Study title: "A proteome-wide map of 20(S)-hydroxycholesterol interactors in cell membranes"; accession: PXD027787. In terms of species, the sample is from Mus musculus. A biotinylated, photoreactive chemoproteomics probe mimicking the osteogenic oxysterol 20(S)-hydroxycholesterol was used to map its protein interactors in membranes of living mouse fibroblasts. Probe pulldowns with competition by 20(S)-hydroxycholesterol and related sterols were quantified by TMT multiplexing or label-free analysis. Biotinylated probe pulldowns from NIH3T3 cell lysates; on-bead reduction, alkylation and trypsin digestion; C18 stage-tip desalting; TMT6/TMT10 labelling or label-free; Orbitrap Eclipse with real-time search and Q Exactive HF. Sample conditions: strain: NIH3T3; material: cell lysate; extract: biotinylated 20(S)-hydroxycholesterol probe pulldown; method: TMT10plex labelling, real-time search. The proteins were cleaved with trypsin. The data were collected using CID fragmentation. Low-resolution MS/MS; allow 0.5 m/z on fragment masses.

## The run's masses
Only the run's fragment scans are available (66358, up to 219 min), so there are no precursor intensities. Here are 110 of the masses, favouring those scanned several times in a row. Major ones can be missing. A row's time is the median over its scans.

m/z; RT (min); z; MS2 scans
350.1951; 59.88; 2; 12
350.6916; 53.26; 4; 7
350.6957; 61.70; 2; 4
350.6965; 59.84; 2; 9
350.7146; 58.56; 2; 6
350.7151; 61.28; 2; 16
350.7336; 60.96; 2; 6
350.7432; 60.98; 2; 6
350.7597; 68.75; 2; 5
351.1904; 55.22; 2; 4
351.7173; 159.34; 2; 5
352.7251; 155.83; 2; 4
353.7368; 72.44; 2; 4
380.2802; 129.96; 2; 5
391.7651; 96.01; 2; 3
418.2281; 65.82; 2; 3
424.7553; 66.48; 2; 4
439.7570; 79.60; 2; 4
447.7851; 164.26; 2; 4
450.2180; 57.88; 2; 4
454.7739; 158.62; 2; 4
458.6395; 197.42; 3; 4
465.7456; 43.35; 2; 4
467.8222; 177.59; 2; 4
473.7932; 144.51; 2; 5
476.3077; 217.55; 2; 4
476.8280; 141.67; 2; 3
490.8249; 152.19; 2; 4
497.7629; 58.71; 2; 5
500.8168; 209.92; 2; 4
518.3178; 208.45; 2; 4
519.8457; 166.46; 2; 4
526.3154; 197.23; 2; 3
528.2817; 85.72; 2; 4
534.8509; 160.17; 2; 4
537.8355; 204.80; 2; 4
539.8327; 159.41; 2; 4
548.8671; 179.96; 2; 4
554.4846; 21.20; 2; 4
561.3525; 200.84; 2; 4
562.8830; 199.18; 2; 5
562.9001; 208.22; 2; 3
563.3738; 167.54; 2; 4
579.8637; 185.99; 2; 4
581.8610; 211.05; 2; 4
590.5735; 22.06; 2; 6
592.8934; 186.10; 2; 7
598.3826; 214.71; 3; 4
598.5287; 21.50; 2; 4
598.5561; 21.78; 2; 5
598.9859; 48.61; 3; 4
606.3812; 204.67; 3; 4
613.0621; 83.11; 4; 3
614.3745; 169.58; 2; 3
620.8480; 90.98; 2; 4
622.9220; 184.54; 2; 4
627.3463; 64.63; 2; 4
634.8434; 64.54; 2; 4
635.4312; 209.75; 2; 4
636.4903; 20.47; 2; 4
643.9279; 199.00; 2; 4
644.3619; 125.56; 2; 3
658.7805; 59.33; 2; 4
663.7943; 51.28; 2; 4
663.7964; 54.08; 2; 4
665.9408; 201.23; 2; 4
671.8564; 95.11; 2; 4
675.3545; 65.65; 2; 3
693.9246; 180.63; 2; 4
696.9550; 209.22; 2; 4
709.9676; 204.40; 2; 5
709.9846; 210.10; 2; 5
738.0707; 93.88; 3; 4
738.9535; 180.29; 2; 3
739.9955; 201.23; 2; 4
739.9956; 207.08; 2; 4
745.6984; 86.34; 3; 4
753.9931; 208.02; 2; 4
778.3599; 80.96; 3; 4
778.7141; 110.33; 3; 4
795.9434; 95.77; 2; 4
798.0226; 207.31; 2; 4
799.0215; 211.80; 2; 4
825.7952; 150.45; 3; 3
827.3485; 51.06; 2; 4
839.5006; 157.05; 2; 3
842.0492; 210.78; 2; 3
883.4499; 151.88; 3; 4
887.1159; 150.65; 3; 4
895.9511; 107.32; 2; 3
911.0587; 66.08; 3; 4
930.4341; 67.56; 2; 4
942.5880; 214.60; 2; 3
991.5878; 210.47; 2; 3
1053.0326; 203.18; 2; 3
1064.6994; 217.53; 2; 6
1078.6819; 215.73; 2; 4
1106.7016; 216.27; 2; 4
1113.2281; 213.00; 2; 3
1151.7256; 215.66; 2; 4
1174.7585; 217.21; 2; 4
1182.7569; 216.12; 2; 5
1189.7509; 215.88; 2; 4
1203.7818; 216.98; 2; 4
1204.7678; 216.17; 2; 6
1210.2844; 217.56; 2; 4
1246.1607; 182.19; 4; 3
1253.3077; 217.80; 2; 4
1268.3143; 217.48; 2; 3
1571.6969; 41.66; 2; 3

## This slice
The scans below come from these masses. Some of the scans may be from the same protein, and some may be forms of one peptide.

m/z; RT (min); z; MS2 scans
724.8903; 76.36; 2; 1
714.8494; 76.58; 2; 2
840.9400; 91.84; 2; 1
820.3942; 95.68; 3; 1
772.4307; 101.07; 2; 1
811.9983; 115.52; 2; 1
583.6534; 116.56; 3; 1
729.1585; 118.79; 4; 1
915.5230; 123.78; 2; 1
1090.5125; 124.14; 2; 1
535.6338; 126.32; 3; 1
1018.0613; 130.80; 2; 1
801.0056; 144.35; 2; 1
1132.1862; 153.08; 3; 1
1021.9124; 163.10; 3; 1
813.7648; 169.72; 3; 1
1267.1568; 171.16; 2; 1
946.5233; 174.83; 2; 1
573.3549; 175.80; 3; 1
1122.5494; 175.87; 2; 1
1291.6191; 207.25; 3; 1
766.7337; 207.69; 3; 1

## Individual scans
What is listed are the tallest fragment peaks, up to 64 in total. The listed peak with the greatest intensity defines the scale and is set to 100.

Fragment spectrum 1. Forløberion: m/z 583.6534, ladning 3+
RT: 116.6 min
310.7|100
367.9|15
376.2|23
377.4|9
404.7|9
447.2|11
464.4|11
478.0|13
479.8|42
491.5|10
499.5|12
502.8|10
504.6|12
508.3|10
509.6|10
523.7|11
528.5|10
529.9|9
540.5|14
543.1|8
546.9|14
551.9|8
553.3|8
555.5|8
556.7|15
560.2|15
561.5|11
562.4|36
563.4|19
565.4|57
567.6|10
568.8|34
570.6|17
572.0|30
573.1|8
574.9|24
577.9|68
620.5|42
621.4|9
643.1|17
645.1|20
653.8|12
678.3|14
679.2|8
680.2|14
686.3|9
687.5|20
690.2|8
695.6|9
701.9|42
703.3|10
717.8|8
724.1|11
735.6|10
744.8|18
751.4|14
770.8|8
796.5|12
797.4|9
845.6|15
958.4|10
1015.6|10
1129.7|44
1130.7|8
Sequences that fit:
1. (tmt)-QLVC(cam)DLGNPM(ox)K(tmt)	99%
Fragment ions: 310.7: y3++, 577.9: p-H2O+++, 565.4: b8++, 1129.7: b8, 620.5: y3, 479.8: b6++, 376.2: y1, 687.5: b10++ or y10-H2O++, 570.6: b3, 845.6: b5, 367.9: y4++, 499.5: b7-H2O++, 1015.6: b7, 508.3: b7++, 621.4: y3 isotope, 1130.7: b8 isotope

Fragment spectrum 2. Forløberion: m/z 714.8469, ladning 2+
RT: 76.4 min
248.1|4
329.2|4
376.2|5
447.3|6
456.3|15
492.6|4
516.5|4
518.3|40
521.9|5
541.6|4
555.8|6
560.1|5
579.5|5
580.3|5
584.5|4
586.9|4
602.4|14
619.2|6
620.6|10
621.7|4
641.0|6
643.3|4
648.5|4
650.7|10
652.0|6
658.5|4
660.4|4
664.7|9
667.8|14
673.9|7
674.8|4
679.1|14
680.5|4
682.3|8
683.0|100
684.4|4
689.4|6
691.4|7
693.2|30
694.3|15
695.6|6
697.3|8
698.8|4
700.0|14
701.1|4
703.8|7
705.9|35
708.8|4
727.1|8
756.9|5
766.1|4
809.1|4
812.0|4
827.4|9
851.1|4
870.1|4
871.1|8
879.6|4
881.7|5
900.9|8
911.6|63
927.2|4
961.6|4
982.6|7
Sequences that fit:
1. (ac)-M(ox)EQAPPDPEK(tmt)	98%
Fragment ions: 911.6: y6, 518.3: b4, 705.9: p-H2O++, 456.3: y6++, 602.4: y3, 620.6: y9++, 827.4: b7, 982.6: y7, 447.3: b3, 684.4: a6, 584.5: y3-H2O

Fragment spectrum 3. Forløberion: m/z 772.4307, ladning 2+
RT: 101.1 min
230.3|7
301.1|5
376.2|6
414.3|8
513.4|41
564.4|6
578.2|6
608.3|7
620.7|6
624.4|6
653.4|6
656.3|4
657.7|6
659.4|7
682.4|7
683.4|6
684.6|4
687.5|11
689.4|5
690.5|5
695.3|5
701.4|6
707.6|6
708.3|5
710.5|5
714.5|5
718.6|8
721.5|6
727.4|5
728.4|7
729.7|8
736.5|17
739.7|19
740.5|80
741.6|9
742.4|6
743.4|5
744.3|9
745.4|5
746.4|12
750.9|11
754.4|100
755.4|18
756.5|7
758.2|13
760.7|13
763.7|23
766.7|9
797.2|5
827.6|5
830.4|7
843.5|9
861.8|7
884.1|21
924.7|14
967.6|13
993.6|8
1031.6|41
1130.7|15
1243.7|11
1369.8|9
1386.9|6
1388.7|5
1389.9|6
Sequences that fit:
1. (tmt)-AIHYLHYIER	90%
Fragment ions: 763.7: p-H2O++, 1130.7: y8, 1243.7: y9, 1369.8: b9, 993.6: y7, 414.3: b2, 830.4: y6, 714.5: b4, 827.6: b5, 301.1: b1

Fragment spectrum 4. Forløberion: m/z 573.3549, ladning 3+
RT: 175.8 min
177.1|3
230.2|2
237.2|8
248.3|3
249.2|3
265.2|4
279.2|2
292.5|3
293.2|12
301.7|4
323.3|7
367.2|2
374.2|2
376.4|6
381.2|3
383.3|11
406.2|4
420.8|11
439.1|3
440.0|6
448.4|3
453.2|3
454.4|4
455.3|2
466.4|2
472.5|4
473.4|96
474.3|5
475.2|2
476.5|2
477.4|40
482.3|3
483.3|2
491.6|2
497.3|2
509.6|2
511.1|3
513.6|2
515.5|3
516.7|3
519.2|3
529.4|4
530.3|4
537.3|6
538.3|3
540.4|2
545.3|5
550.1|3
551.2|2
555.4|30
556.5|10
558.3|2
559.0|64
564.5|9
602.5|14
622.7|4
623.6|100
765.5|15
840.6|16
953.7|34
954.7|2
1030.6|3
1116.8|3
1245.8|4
Sequences that fit:
1. (tmt)-VLVDLAIYEPK(tmt)	99%
Fragment ions: 623.6: b9++, 473.4: y2, 559.0: b8++, 477.4: b7++, 953.7: b7, 840.6: b6, 765.5: y4, 602.5: y3, 383.3: y4++, 420.8: b6++, 440.0: y5++, 376.4: y1, 474.3: y2 isotope, 301.7: y3++, 1245.8: b9, 1116.8: b8, 954.7: b7 isotope, 513.6: a3

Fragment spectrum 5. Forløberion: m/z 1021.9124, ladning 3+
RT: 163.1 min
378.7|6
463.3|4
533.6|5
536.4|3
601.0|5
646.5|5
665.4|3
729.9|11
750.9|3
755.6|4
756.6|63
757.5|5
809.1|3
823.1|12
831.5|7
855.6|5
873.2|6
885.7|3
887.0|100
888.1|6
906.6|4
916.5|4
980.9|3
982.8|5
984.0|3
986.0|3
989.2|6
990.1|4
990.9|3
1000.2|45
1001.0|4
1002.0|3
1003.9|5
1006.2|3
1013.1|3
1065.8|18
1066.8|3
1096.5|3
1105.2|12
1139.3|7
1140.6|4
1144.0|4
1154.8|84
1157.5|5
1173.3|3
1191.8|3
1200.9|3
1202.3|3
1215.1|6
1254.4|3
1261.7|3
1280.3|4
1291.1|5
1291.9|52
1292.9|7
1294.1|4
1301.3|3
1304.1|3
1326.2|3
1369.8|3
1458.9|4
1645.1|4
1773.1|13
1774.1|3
Sequences that fit:
1. (tmt)-EK(tmt)EELIEEWQPEPLVPPVSK(tmt)	99%
Fragment ions: 887.0: b10++, 1154.8: b15++, 756.6: y5, 1291.9: y10, 1000.2: b12++, 1065.8: y8, 1773.1: b10, 823.1: b9++, 1105.2: b14++, 729.9: b8++, 1292.9: y10 isotope, 989.2: y15++, 646.5: y10++, 533.6: y8++, 757.5: y5 isotope, 601.0: b6++, 855.6: y6, 1458.9: b8, 1645.1: b9, 463.3: y2, 1774.1: b10 isotope, 1301.3: b18++, 665.4: b7++, 1200.9: b6, 1066.8: y8 isotope

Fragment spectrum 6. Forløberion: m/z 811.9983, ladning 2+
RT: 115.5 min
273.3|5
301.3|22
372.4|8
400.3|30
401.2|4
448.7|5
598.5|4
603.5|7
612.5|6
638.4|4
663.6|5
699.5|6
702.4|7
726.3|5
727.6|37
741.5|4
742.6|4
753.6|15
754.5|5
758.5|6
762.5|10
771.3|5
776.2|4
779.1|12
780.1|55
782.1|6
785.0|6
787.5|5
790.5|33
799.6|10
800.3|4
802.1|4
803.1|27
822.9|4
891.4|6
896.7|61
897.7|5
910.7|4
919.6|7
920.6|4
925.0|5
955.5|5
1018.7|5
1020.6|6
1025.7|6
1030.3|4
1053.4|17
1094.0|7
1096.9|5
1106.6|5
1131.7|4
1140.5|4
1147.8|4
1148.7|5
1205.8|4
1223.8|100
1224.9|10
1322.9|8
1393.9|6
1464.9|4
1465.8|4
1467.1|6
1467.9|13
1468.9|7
Sequences that fit:
1. (tmt)-AVPTEPPVQK(tmt)V	99%
Fragment ions: 1223.8: y9, 896.7: y6, 727.6: b5, 400.3: b2, 803.1: p-H2O++, 301.3: b1, 753.6: b10++, 799.6: y5, 1224.9: y9 isotope, 1322.9: y10, 372.4: a2, 603.5: y3, 612.5: y9++, 699.5: a5, 1025.7: y7, 1020.6: b8, 897.7: y6 isotope, 273.3: a1, 1148.7: b9, 1131.7: b9-NH3, 1205.8: y9-H2O, 598.5: b4, 401.2: b2 isotope

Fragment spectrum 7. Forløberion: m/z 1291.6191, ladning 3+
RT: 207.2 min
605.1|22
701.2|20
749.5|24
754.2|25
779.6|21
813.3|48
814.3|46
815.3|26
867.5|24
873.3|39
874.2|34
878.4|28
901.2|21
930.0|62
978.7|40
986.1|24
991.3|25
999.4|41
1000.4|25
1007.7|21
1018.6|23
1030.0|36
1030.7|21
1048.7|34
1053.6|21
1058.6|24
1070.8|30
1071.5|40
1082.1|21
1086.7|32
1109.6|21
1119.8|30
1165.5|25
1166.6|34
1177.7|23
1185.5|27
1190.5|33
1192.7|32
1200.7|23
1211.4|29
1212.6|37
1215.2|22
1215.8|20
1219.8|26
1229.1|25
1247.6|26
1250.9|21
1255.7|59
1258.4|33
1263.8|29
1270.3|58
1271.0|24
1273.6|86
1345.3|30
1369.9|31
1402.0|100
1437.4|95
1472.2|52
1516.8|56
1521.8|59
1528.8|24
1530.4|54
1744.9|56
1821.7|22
Sequences that fit:
1. (tmt)-GVTEHYGISIDDIDLISANMENALASVGGFC(cam)C(cam)GR at M+2	60%
2. (tmt)-GVTEHYGISIDDIDLISANMEN(deam)ALASVGGFC(cam)C(cam)GR at M+1	20%
3. (tmt)-GVTEHYGISIDDIDLISAN(deam)MENALASVGGFC(cam)C(cam)GR at M+1	5%
A deamidated peptide is hard to tell from a heavier isotope of the unmodified one.
Fragment ions, taking the likeliest candidate: 1516.8: b12, 1744.9: b14, 813.3: y7, 999.4: y9, 873.3: b14++, 1030.0: b17++, 1086.7: b8, 1000.4: y9 isotope, 1165.5: y11-H2O, 986.1: b16++, 749.5: y14++, 1007.7: y19++

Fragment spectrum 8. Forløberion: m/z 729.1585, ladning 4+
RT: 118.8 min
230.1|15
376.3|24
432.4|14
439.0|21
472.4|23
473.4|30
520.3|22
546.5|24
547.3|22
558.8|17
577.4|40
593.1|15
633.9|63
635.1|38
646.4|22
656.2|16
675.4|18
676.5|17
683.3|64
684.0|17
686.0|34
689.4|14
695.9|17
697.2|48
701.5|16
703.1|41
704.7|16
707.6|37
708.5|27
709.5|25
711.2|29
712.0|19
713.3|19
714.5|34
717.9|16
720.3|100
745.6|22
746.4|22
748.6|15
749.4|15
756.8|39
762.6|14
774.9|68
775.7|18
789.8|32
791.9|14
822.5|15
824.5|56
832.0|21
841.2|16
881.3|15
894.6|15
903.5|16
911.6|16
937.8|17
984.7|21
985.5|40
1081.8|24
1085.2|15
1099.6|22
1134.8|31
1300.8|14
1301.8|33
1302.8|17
Sequences that fit:
1. (tmt)-NHPALNYNIVSGPPTHNIVVNGK(tmt)	98%
Fragment ions: 774.9: y13++, 683.3: b10++, 633.9: b9++, 824.5: y14++, 703.1: y11++, 577.4: b8++, 756.8: b19+++, 686.0: b17+++, 789.8: b20+++, 1134.8: b19++, 376.3: y1, 646.4: y4, 745.6: y5, 520.3: b7++, 439.0: b6++, 881.3: y15++, 1085.2: b18++, 762.6: b5

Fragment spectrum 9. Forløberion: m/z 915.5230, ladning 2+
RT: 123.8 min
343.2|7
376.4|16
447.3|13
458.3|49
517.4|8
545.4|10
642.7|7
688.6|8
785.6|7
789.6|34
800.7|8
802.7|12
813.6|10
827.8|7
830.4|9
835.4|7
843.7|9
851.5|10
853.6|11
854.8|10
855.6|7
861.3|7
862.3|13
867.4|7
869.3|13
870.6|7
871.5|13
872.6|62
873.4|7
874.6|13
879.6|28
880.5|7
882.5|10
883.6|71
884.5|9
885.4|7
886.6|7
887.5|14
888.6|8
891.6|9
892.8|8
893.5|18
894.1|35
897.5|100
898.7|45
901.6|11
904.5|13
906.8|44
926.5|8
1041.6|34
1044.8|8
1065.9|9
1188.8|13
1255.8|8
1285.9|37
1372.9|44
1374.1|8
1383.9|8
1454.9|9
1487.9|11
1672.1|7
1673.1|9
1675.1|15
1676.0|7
Sequences that fit:
1. (tmt)-LDSPGNLDTLQAK(tmt)	99%
Fragment ions: 458.3: b2, 1372.9: y11, 906.8: p-H2O++, 1285.9: y10, 1041.6: b8, 789.6: y5, 376.4: y1, 447.3: y2, 1188.8: y9, 904.5: y6, 1487.9: y12, 545.4: b3, 813.6: b6, 1454.9: b12, 1383.9: b11, 1255.8: b10, 926.5: b7, 517.4: a3, 688.6: y4, 1374.1: y11 isotope, 343.2: b1, 886.6: y6-H2O, 785.6: a6, 642.7: b4

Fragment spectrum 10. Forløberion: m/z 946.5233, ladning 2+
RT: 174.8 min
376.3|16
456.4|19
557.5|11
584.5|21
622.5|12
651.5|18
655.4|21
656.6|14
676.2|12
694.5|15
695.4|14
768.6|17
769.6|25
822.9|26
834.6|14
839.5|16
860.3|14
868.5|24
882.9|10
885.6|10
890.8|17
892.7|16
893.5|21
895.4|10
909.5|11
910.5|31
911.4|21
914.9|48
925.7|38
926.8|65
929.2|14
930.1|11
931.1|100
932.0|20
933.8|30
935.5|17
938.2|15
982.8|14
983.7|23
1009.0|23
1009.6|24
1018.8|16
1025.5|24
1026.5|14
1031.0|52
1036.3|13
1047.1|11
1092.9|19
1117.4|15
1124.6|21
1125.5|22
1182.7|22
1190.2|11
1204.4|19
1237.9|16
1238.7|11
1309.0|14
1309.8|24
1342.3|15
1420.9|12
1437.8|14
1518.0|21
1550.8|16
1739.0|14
Sequences that fit:
1. (tmt)-LLQAIVDQC(cam)MDK(tmt)	99%
Fragment ions: 910.5: y5, 1025.5: y6, 893.5: y5-NH3, 1124.6: y7, 655.4: b4, 584.5: b3, 911.4: y5 isotope, 456.4: b2, 768.6: b5, 376.3: y1, 982.8: b7, 1026.5: y6 isotope, 622.5: y3

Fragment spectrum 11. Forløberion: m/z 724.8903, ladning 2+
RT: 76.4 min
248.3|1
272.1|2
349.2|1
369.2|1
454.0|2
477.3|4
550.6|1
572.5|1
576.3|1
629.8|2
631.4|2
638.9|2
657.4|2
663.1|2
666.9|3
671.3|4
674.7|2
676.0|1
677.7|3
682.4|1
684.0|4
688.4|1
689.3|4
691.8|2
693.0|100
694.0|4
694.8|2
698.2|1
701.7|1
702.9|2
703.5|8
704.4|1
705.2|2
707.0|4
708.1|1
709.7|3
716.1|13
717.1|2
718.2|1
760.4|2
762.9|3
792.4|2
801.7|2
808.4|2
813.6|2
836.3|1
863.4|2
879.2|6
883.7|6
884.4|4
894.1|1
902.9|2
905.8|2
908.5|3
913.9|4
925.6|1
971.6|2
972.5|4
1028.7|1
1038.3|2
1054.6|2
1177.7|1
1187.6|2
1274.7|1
Sequences that fit:
1. (tmt)-TM(ox)ATAAASIGGPR	90%
Fragment ions: 716.1: p-H2O++, 703.5: b5-H2O, 477.3: y11-H2O++, 704.4: b5-H2O isotope

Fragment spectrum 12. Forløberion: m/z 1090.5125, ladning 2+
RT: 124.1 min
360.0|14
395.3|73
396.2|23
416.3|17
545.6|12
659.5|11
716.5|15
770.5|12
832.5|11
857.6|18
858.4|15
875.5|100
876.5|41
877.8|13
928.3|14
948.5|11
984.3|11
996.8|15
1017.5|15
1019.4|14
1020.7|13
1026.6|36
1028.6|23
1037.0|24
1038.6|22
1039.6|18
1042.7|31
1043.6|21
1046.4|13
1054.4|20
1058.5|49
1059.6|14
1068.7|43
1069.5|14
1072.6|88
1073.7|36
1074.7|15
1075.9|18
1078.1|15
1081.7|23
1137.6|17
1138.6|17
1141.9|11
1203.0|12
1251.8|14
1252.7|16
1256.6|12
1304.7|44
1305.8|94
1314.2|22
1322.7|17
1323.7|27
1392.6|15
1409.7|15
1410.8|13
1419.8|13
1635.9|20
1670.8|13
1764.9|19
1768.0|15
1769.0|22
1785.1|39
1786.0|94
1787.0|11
Sequences that fit:
1. (tmt)-GEENTDYVNASFIDGYR at M+1	95%
Fragment ions: 875.5: b6, 1305.8: b10-NH3, 395.3: y3, 1304.7: y11, 876.5: b6 isotope, 1785.1: b14, 1042.7: y9, 396.2: y3 isotope, 1038.6: b7, 1043.6: y9 isotope, 857.6: y7 or b6-H2O, 1039.6: b7 isotope, 416.3: b2, 1322.7: b10, 1137.6: b8, 1768.0: b14-NH3, 1409.7: b11, 1392.6: b11-NH3, 928.3: y8, 1251.8: b9, 1419.8: y12, 1020.7: b7-H2O, 1410.8: b11 isotope, 770.5: y6, 545.6: b3, 1141.9: y10, 659.5: b4

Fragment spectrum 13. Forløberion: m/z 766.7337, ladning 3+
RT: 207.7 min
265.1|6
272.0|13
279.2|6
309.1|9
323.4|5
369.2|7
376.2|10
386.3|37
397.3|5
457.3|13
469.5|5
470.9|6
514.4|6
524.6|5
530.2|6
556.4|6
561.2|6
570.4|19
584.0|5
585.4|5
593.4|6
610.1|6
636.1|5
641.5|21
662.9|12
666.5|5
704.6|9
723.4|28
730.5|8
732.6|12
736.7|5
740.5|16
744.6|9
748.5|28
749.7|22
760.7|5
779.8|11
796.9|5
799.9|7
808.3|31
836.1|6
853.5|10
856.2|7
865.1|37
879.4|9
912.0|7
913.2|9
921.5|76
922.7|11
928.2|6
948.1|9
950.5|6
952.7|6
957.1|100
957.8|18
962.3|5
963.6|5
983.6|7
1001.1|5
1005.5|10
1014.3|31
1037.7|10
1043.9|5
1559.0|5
Sequences that fit:
1. (tmt)-EC(cam)VNFASFNFLGLLANPR	99%
Fragment ions: 957.1: b15++, 921.5: b14++, 386.3: y3, 865.1: b13++, 808.3: b12++, 1014.3: b16++, 723.4: b10++ or y7-NH3, 570.4: y5, 740.5: y7, 272.0: y2, 457.3: y4, 732.6: b4, 779.8: b11++, 1005.5: b16-H2O++ or b16-NH3++, 1037.7: b7, 853.5: y8, 879.4: b5, 948.1: b15-H2O++, 983.6: y9-NH3, 369.2: y3-NH3, 856.2: b13-H2O++, 950.5: b6

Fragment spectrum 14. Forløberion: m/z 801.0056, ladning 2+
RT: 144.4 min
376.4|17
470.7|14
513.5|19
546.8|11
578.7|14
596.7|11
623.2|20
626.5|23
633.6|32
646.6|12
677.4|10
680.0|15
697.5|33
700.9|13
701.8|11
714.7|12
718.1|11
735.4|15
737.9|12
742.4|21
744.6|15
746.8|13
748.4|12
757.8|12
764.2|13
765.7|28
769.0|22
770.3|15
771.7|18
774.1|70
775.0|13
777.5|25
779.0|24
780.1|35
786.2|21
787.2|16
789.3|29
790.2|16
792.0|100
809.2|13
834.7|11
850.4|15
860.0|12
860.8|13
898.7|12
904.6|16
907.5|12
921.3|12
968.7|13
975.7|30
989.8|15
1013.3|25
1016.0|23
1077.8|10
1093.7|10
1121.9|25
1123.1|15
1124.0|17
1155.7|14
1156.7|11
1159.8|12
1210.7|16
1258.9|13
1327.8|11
Sequences that fit:
1. (tmt)-IVAIAVGDSAVK(tmt)	99%
Fragment ions: 792.0: p-H2O++, 697.5: b5, 633.6: y4, 975.7: y8, 626.5: b4, 513.5: b3, 376.4: y1, 904.6: y7, 1258.9: y11, 968.7: b8, 1159.8: y10

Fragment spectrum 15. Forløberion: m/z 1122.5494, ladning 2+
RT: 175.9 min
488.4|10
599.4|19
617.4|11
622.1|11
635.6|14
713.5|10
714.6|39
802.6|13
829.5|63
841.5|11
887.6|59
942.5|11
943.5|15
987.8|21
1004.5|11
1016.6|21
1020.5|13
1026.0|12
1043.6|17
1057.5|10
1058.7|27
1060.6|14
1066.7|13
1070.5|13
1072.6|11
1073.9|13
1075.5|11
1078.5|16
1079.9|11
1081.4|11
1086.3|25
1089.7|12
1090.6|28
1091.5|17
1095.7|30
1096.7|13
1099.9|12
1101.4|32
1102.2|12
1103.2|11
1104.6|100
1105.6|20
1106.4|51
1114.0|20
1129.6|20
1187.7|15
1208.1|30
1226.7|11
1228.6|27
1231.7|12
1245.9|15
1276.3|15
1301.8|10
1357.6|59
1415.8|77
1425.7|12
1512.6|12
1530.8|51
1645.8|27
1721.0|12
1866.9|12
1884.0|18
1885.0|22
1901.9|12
Sequences that fit:
1. (tmt)-LQQDDNWVESYLYWR	99%
Fragment ions: 1415.8: y10, 829.5: b5, 887.6: y6, 1357.6: b9, 1530.8: y11, 714.6: b4, 1645.8: y12, 1228.6: b8, 1885.0: b13 isotope, 1016.6: y7, 1129.6: b7, 599.4: b3, 1884.0: b13, 943.5: b6, 1721.0: b12, 1901.9: y14, 1866.9: b13-NH3, 1301.8: y9

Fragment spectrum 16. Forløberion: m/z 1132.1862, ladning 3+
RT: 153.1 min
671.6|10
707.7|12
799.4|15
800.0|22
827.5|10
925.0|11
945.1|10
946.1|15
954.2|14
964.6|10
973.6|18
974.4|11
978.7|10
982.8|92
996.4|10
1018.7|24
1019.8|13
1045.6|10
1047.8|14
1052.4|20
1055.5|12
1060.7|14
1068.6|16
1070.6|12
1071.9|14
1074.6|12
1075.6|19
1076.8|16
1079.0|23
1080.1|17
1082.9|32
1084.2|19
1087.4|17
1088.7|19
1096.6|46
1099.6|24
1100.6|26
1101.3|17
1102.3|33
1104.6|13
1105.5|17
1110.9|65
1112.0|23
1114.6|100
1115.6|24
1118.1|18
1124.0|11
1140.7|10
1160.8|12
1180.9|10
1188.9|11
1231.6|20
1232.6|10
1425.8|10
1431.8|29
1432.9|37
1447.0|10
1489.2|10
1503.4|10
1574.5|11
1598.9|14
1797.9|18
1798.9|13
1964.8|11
Sequences that fit:
1. (tmt)-GWSGNTWGGVSIGPPDPGPNGETYEDFDTR	90%
Fragment ions: 1114.6: b9-H2O, 982.8: y18++, 1110.9: b21++, 1082.9: y20++, 1431.8: b12, 1231.6: b10, 1075.6: b8, 973.6: y18-H2O++, 1797.9: b16, 1076.8: b8 isotope, 799.4: y14++, 954.2: y17++, 1104.6: a9, 1798.9: b16 isotope, 1160.8: y22++, 1188.9: y23++, 1232.6: y10

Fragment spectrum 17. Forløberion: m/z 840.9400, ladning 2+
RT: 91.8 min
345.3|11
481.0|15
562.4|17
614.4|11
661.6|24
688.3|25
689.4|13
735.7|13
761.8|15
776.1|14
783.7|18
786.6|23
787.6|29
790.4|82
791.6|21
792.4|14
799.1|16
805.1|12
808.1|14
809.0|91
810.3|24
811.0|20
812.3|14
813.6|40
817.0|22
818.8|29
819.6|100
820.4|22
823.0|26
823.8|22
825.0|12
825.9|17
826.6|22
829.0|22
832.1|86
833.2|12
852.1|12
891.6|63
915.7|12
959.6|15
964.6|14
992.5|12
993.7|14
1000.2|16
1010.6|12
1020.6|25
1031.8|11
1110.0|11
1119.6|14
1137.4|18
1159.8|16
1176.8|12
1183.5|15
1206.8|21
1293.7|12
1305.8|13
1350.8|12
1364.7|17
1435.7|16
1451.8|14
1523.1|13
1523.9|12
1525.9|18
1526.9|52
Sequences that fit:
1. (tmt)-SASSVEGPSGALYAR	99%
Fragment ions: 832.1: p-H2O++, 790.4: b6, 891.6: y9, 1020.6: y10, 661.6: b5, 1206.8: y12, 791.6: b6 isotope, 562.4: b4, 1364.7: y14, 1159.8: b11, 1435.7: b13, 1119.6: y11, 1293.7: y13, 1031.8: b9

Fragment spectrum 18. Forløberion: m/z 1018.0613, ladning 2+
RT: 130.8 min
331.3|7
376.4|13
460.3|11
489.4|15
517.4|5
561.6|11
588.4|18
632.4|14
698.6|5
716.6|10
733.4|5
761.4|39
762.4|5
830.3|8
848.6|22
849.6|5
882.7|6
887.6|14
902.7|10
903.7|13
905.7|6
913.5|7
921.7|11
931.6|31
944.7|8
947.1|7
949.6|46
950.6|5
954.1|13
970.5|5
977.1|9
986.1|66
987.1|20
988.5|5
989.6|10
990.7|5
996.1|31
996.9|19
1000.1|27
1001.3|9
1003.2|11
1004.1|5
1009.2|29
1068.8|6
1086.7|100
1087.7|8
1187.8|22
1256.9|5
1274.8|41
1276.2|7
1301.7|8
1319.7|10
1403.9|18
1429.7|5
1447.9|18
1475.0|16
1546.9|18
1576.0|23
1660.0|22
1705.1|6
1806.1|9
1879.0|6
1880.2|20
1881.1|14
Sequences that fit:
1. (tmt)-TETAESTPSWQVLK(tmt)	99%
Fragment ions: 1086.7: y7, 949.6: b7, 1274.8: y9, 761.4: b5, 931.6: b7-H2O, 1009.2: p-H2O++, 1576.0: y12, 848.6: b6, 1660.0: b13, 1187.8: y8, 588.4: y3, 1403.9: y10, 1447.9: b11, 1546.9: b12, 1475.0: y11, 489.4: y2, 632.4: b4, 376.4: y1, 460.3: b2, 561.6: b3, 716.6: y4, 989.6: y6, 902.7: y5, 1319.7: b10, 1301.7: b10-H2O, 1087.7: y7 isotope, 331.3: b1, 1705.1: y13, 1068.8: y7-H2O, 762.4: b5 isotope, 1256.9: y9-H2O, 849.6: b6 isotope, 950.6: b7 isotope, 733.4: a5, 1429.7: b11-H2O, 698.6: y4-H2O, 990.7: y6 isotope

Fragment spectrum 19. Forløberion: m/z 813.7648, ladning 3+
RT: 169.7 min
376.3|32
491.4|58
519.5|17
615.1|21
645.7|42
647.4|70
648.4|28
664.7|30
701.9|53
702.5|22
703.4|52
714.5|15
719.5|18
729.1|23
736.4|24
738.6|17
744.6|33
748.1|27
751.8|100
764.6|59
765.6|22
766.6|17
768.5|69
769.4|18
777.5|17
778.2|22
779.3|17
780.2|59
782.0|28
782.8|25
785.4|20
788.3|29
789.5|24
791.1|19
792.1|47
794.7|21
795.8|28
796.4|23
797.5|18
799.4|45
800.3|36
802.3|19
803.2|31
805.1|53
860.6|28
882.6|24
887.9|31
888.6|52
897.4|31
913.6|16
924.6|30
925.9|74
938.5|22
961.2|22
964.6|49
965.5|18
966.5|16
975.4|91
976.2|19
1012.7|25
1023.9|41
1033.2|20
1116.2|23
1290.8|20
Sequences that fit:
1. (tmt)-DLDGNGYPDLIVGSFGVDK(tmt)	90%
Fragment ions: 751.8: b12++, 975.4: b17++, 925.9: b16++, 647.4: y4, 780.2: b13++, 491.4: y2, 701.9: b11++, 964.6: b7, 645.7: b10++, 1023.9: b18-H2O++, 744.6: b5, 376.3: y1, 897.4: b15++, 648.4: y4 isotope, 938.5: y7, 794.7: y5, 965.5: b7 isotope, 738.6: y12++, 777.5: y5-NH3, 519.5: y8++

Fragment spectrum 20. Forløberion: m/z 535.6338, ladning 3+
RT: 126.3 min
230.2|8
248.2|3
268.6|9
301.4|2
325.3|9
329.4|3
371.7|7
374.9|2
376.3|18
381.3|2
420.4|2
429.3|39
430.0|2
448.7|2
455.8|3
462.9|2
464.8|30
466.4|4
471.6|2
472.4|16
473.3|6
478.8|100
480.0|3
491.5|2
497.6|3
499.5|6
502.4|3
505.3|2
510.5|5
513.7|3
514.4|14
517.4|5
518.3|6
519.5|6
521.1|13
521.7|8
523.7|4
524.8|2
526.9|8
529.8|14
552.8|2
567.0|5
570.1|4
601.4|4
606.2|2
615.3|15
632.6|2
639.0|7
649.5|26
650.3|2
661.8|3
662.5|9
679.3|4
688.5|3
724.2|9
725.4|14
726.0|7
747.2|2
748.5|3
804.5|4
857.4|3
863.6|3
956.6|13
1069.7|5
Sequences that fit:
1. (tmt)-VHFEDVLC(cam)K(tmt)	99%
Fragment ions: 478.8: b6++, 429.3: b5++, 649.5: y3, 376.3: y1, 615.3: b8++, 529.8: p-H2O+++, 956.6: b6, 268.6: y2++, 325.3: y3++, 639.0: y8++, 371.7: b4++, 518.3: y2-H2O, 1069.7: b7, 466.4: b2, 857.4: b5, 329.4: b1, 863.6: y5, 748.5: y4, 374.9: y4++, 301.4: a1, 650.3: y3 isotope

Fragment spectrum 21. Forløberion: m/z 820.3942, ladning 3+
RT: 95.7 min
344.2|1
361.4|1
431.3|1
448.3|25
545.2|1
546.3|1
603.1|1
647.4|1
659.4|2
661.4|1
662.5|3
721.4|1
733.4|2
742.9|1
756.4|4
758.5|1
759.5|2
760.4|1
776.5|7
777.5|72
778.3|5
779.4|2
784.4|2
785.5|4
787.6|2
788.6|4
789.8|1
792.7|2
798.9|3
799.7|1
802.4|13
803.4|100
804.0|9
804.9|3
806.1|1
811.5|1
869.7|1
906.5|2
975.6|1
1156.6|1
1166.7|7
Sequences that fit:
1. (tmt)-TVAGYGQYSHPAEFETTSER	90%
Fragment ions: 777.5: y13++, 1166.7: y10

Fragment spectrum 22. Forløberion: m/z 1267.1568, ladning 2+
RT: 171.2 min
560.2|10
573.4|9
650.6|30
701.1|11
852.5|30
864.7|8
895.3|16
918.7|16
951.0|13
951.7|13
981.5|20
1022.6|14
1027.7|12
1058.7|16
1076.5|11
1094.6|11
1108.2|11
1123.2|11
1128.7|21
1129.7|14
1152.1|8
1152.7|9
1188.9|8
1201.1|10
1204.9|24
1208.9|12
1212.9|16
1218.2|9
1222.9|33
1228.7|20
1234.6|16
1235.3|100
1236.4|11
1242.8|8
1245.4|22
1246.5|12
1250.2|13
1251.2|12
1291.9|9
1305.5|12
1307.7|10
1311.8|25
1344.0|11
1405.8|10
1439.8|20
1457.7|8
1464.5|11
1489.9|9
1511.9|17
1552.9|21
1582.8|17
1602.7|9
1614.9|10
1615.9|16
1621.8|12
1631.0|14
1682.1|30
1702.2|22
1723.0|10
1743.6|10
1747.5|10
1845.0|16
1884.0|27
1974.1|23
Sequences that fit:
1. (tmt)-EYQPFSLQC(cam)EAVYEALK(tmt)	99%
Fragment ions: 1222.9: b8, 650.6: b3, 1682.1: b12, 852.5: y5, 1884.0: y14, 1311.8: y9, 1974.1: b14, 1552.9: y11, 981.5: b6, 1439.8: y10, 1511.9: b10, 1582.8: b11, 1845.0: b13, 1022.6: y7, 951.7: y6, 1076.5: b7-H2O, 1094.6: b7

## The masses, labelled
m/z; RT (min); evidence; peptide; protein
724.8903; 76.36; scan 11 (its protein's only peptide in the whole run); (tmt)-TM(ox)ATAAASIGGPR; Tmem9 (rests on one peptide)
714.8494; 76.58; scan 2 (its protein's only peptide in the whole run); (ac)-M(ox)EQAPPDPEK(tmt); Snx4 (rests on one peptide)
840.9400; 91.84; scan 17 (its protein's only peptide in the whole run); (tmt)-SASSVEGPSGALYAR; Scarf2 (rests on one peptide)
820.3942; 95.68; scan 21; (tmt)-TVAGYGQYSHPAEFETTSER; Ephb3
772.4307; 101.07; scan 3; (tmt)-AIHYLHYIER; Mrps5
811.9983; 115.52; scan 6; (tmt)-AVPTEPPVQK(tmt)V; Slc35b2
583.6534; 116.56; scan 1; (tmt)-QLVC(cam)DLGNPM(ox)K(tmt); Itga5
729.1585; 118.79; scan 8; (tmt)-NHPALNYNIVSGPPTHNIVVNGK(tmt); Sptlc1
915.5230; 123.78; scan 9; (tmt)-LDSPGNLDTLQAK(tmt); Prrx1
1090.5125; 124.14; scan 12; (tmt)-GEENTDYVNASFIDGYR at M+1; Ptpra
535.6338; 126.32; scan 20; (tmt)-VHFEDVLC(cam)K(tmt); Niban2
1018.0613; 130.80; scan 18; (tmt)-TETAESTPSWQVLK(tmt); Slc35b2
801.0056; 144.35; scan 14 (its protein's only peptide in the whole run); (tmt)-IVAIAVGDSAVK(tmt); Cemip2 (rests on one peptide)
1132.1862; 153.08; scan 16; (tmt)-GWSGNTWGGVSIGPPDPGPNGETYEDFDTR; Mrps5
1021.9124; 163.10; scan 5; (tmt)-EK(tmt)EELIEEWQPEPLVPPVSK(tmt); Sptlc1
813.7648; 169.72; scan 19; (tmt)-DLDGNGYPDLIVGSFGVDK(tmt); Itga5
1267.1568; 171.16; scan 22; (tmt)-EYQPFSLQC(cam)EAVYEALK(tmt); Itga5
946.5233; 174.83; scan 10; (tmt)-LLQAIVDQC(cam)MDK(tmt); Sptlc1
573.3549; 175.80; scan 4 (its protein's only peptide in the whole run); (tmt)-VLVDLAIYEPK(tmt); Mrpl20 (rests on one peptide)
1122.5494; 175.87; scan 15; (tmt)-LQQDDNWVESYLYWR; Mospd2
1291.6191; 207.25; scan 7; (tmt)-GVTEHYGISIDDIDLISANMENALASVGGFC(cam)C(cam)GR at M+2 (uncertain); Sptlc1
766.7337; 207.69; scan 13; (tmt)-EC(cam)VNFASFNFLGLLANPR; Sptlc1

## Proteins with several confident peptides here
- Scans 1, 19 and 22: 3 peptides of Integrin alpha-5 (Itga5, P11688). These scans cover residues 468-486, 731-741 and 953-969 of its 1053 residues.
- Scans 3 and 16: 2 peptides of Small ribosomal subunit protein uS5m (Mrps5, Q99N87). These scans cover residues 194-223 and 277-286 of its 432 residues.
- Scans 5, 7, 8, 10 and 13: 5 peptides of Serine palmitoyltransferase 1 (Sptlc1, O35704). These scans cover residues 56-116, 288-321 and 411-422 of its 473 residues.
- Scans 6 and 18: 2 peptides of Adenosine 3'-phospho 5'-phosphosulfate transporter 1 (Slc35b2, Q91ZN5). These scans cover residues 98-111 and 421-431 of its 431 residues.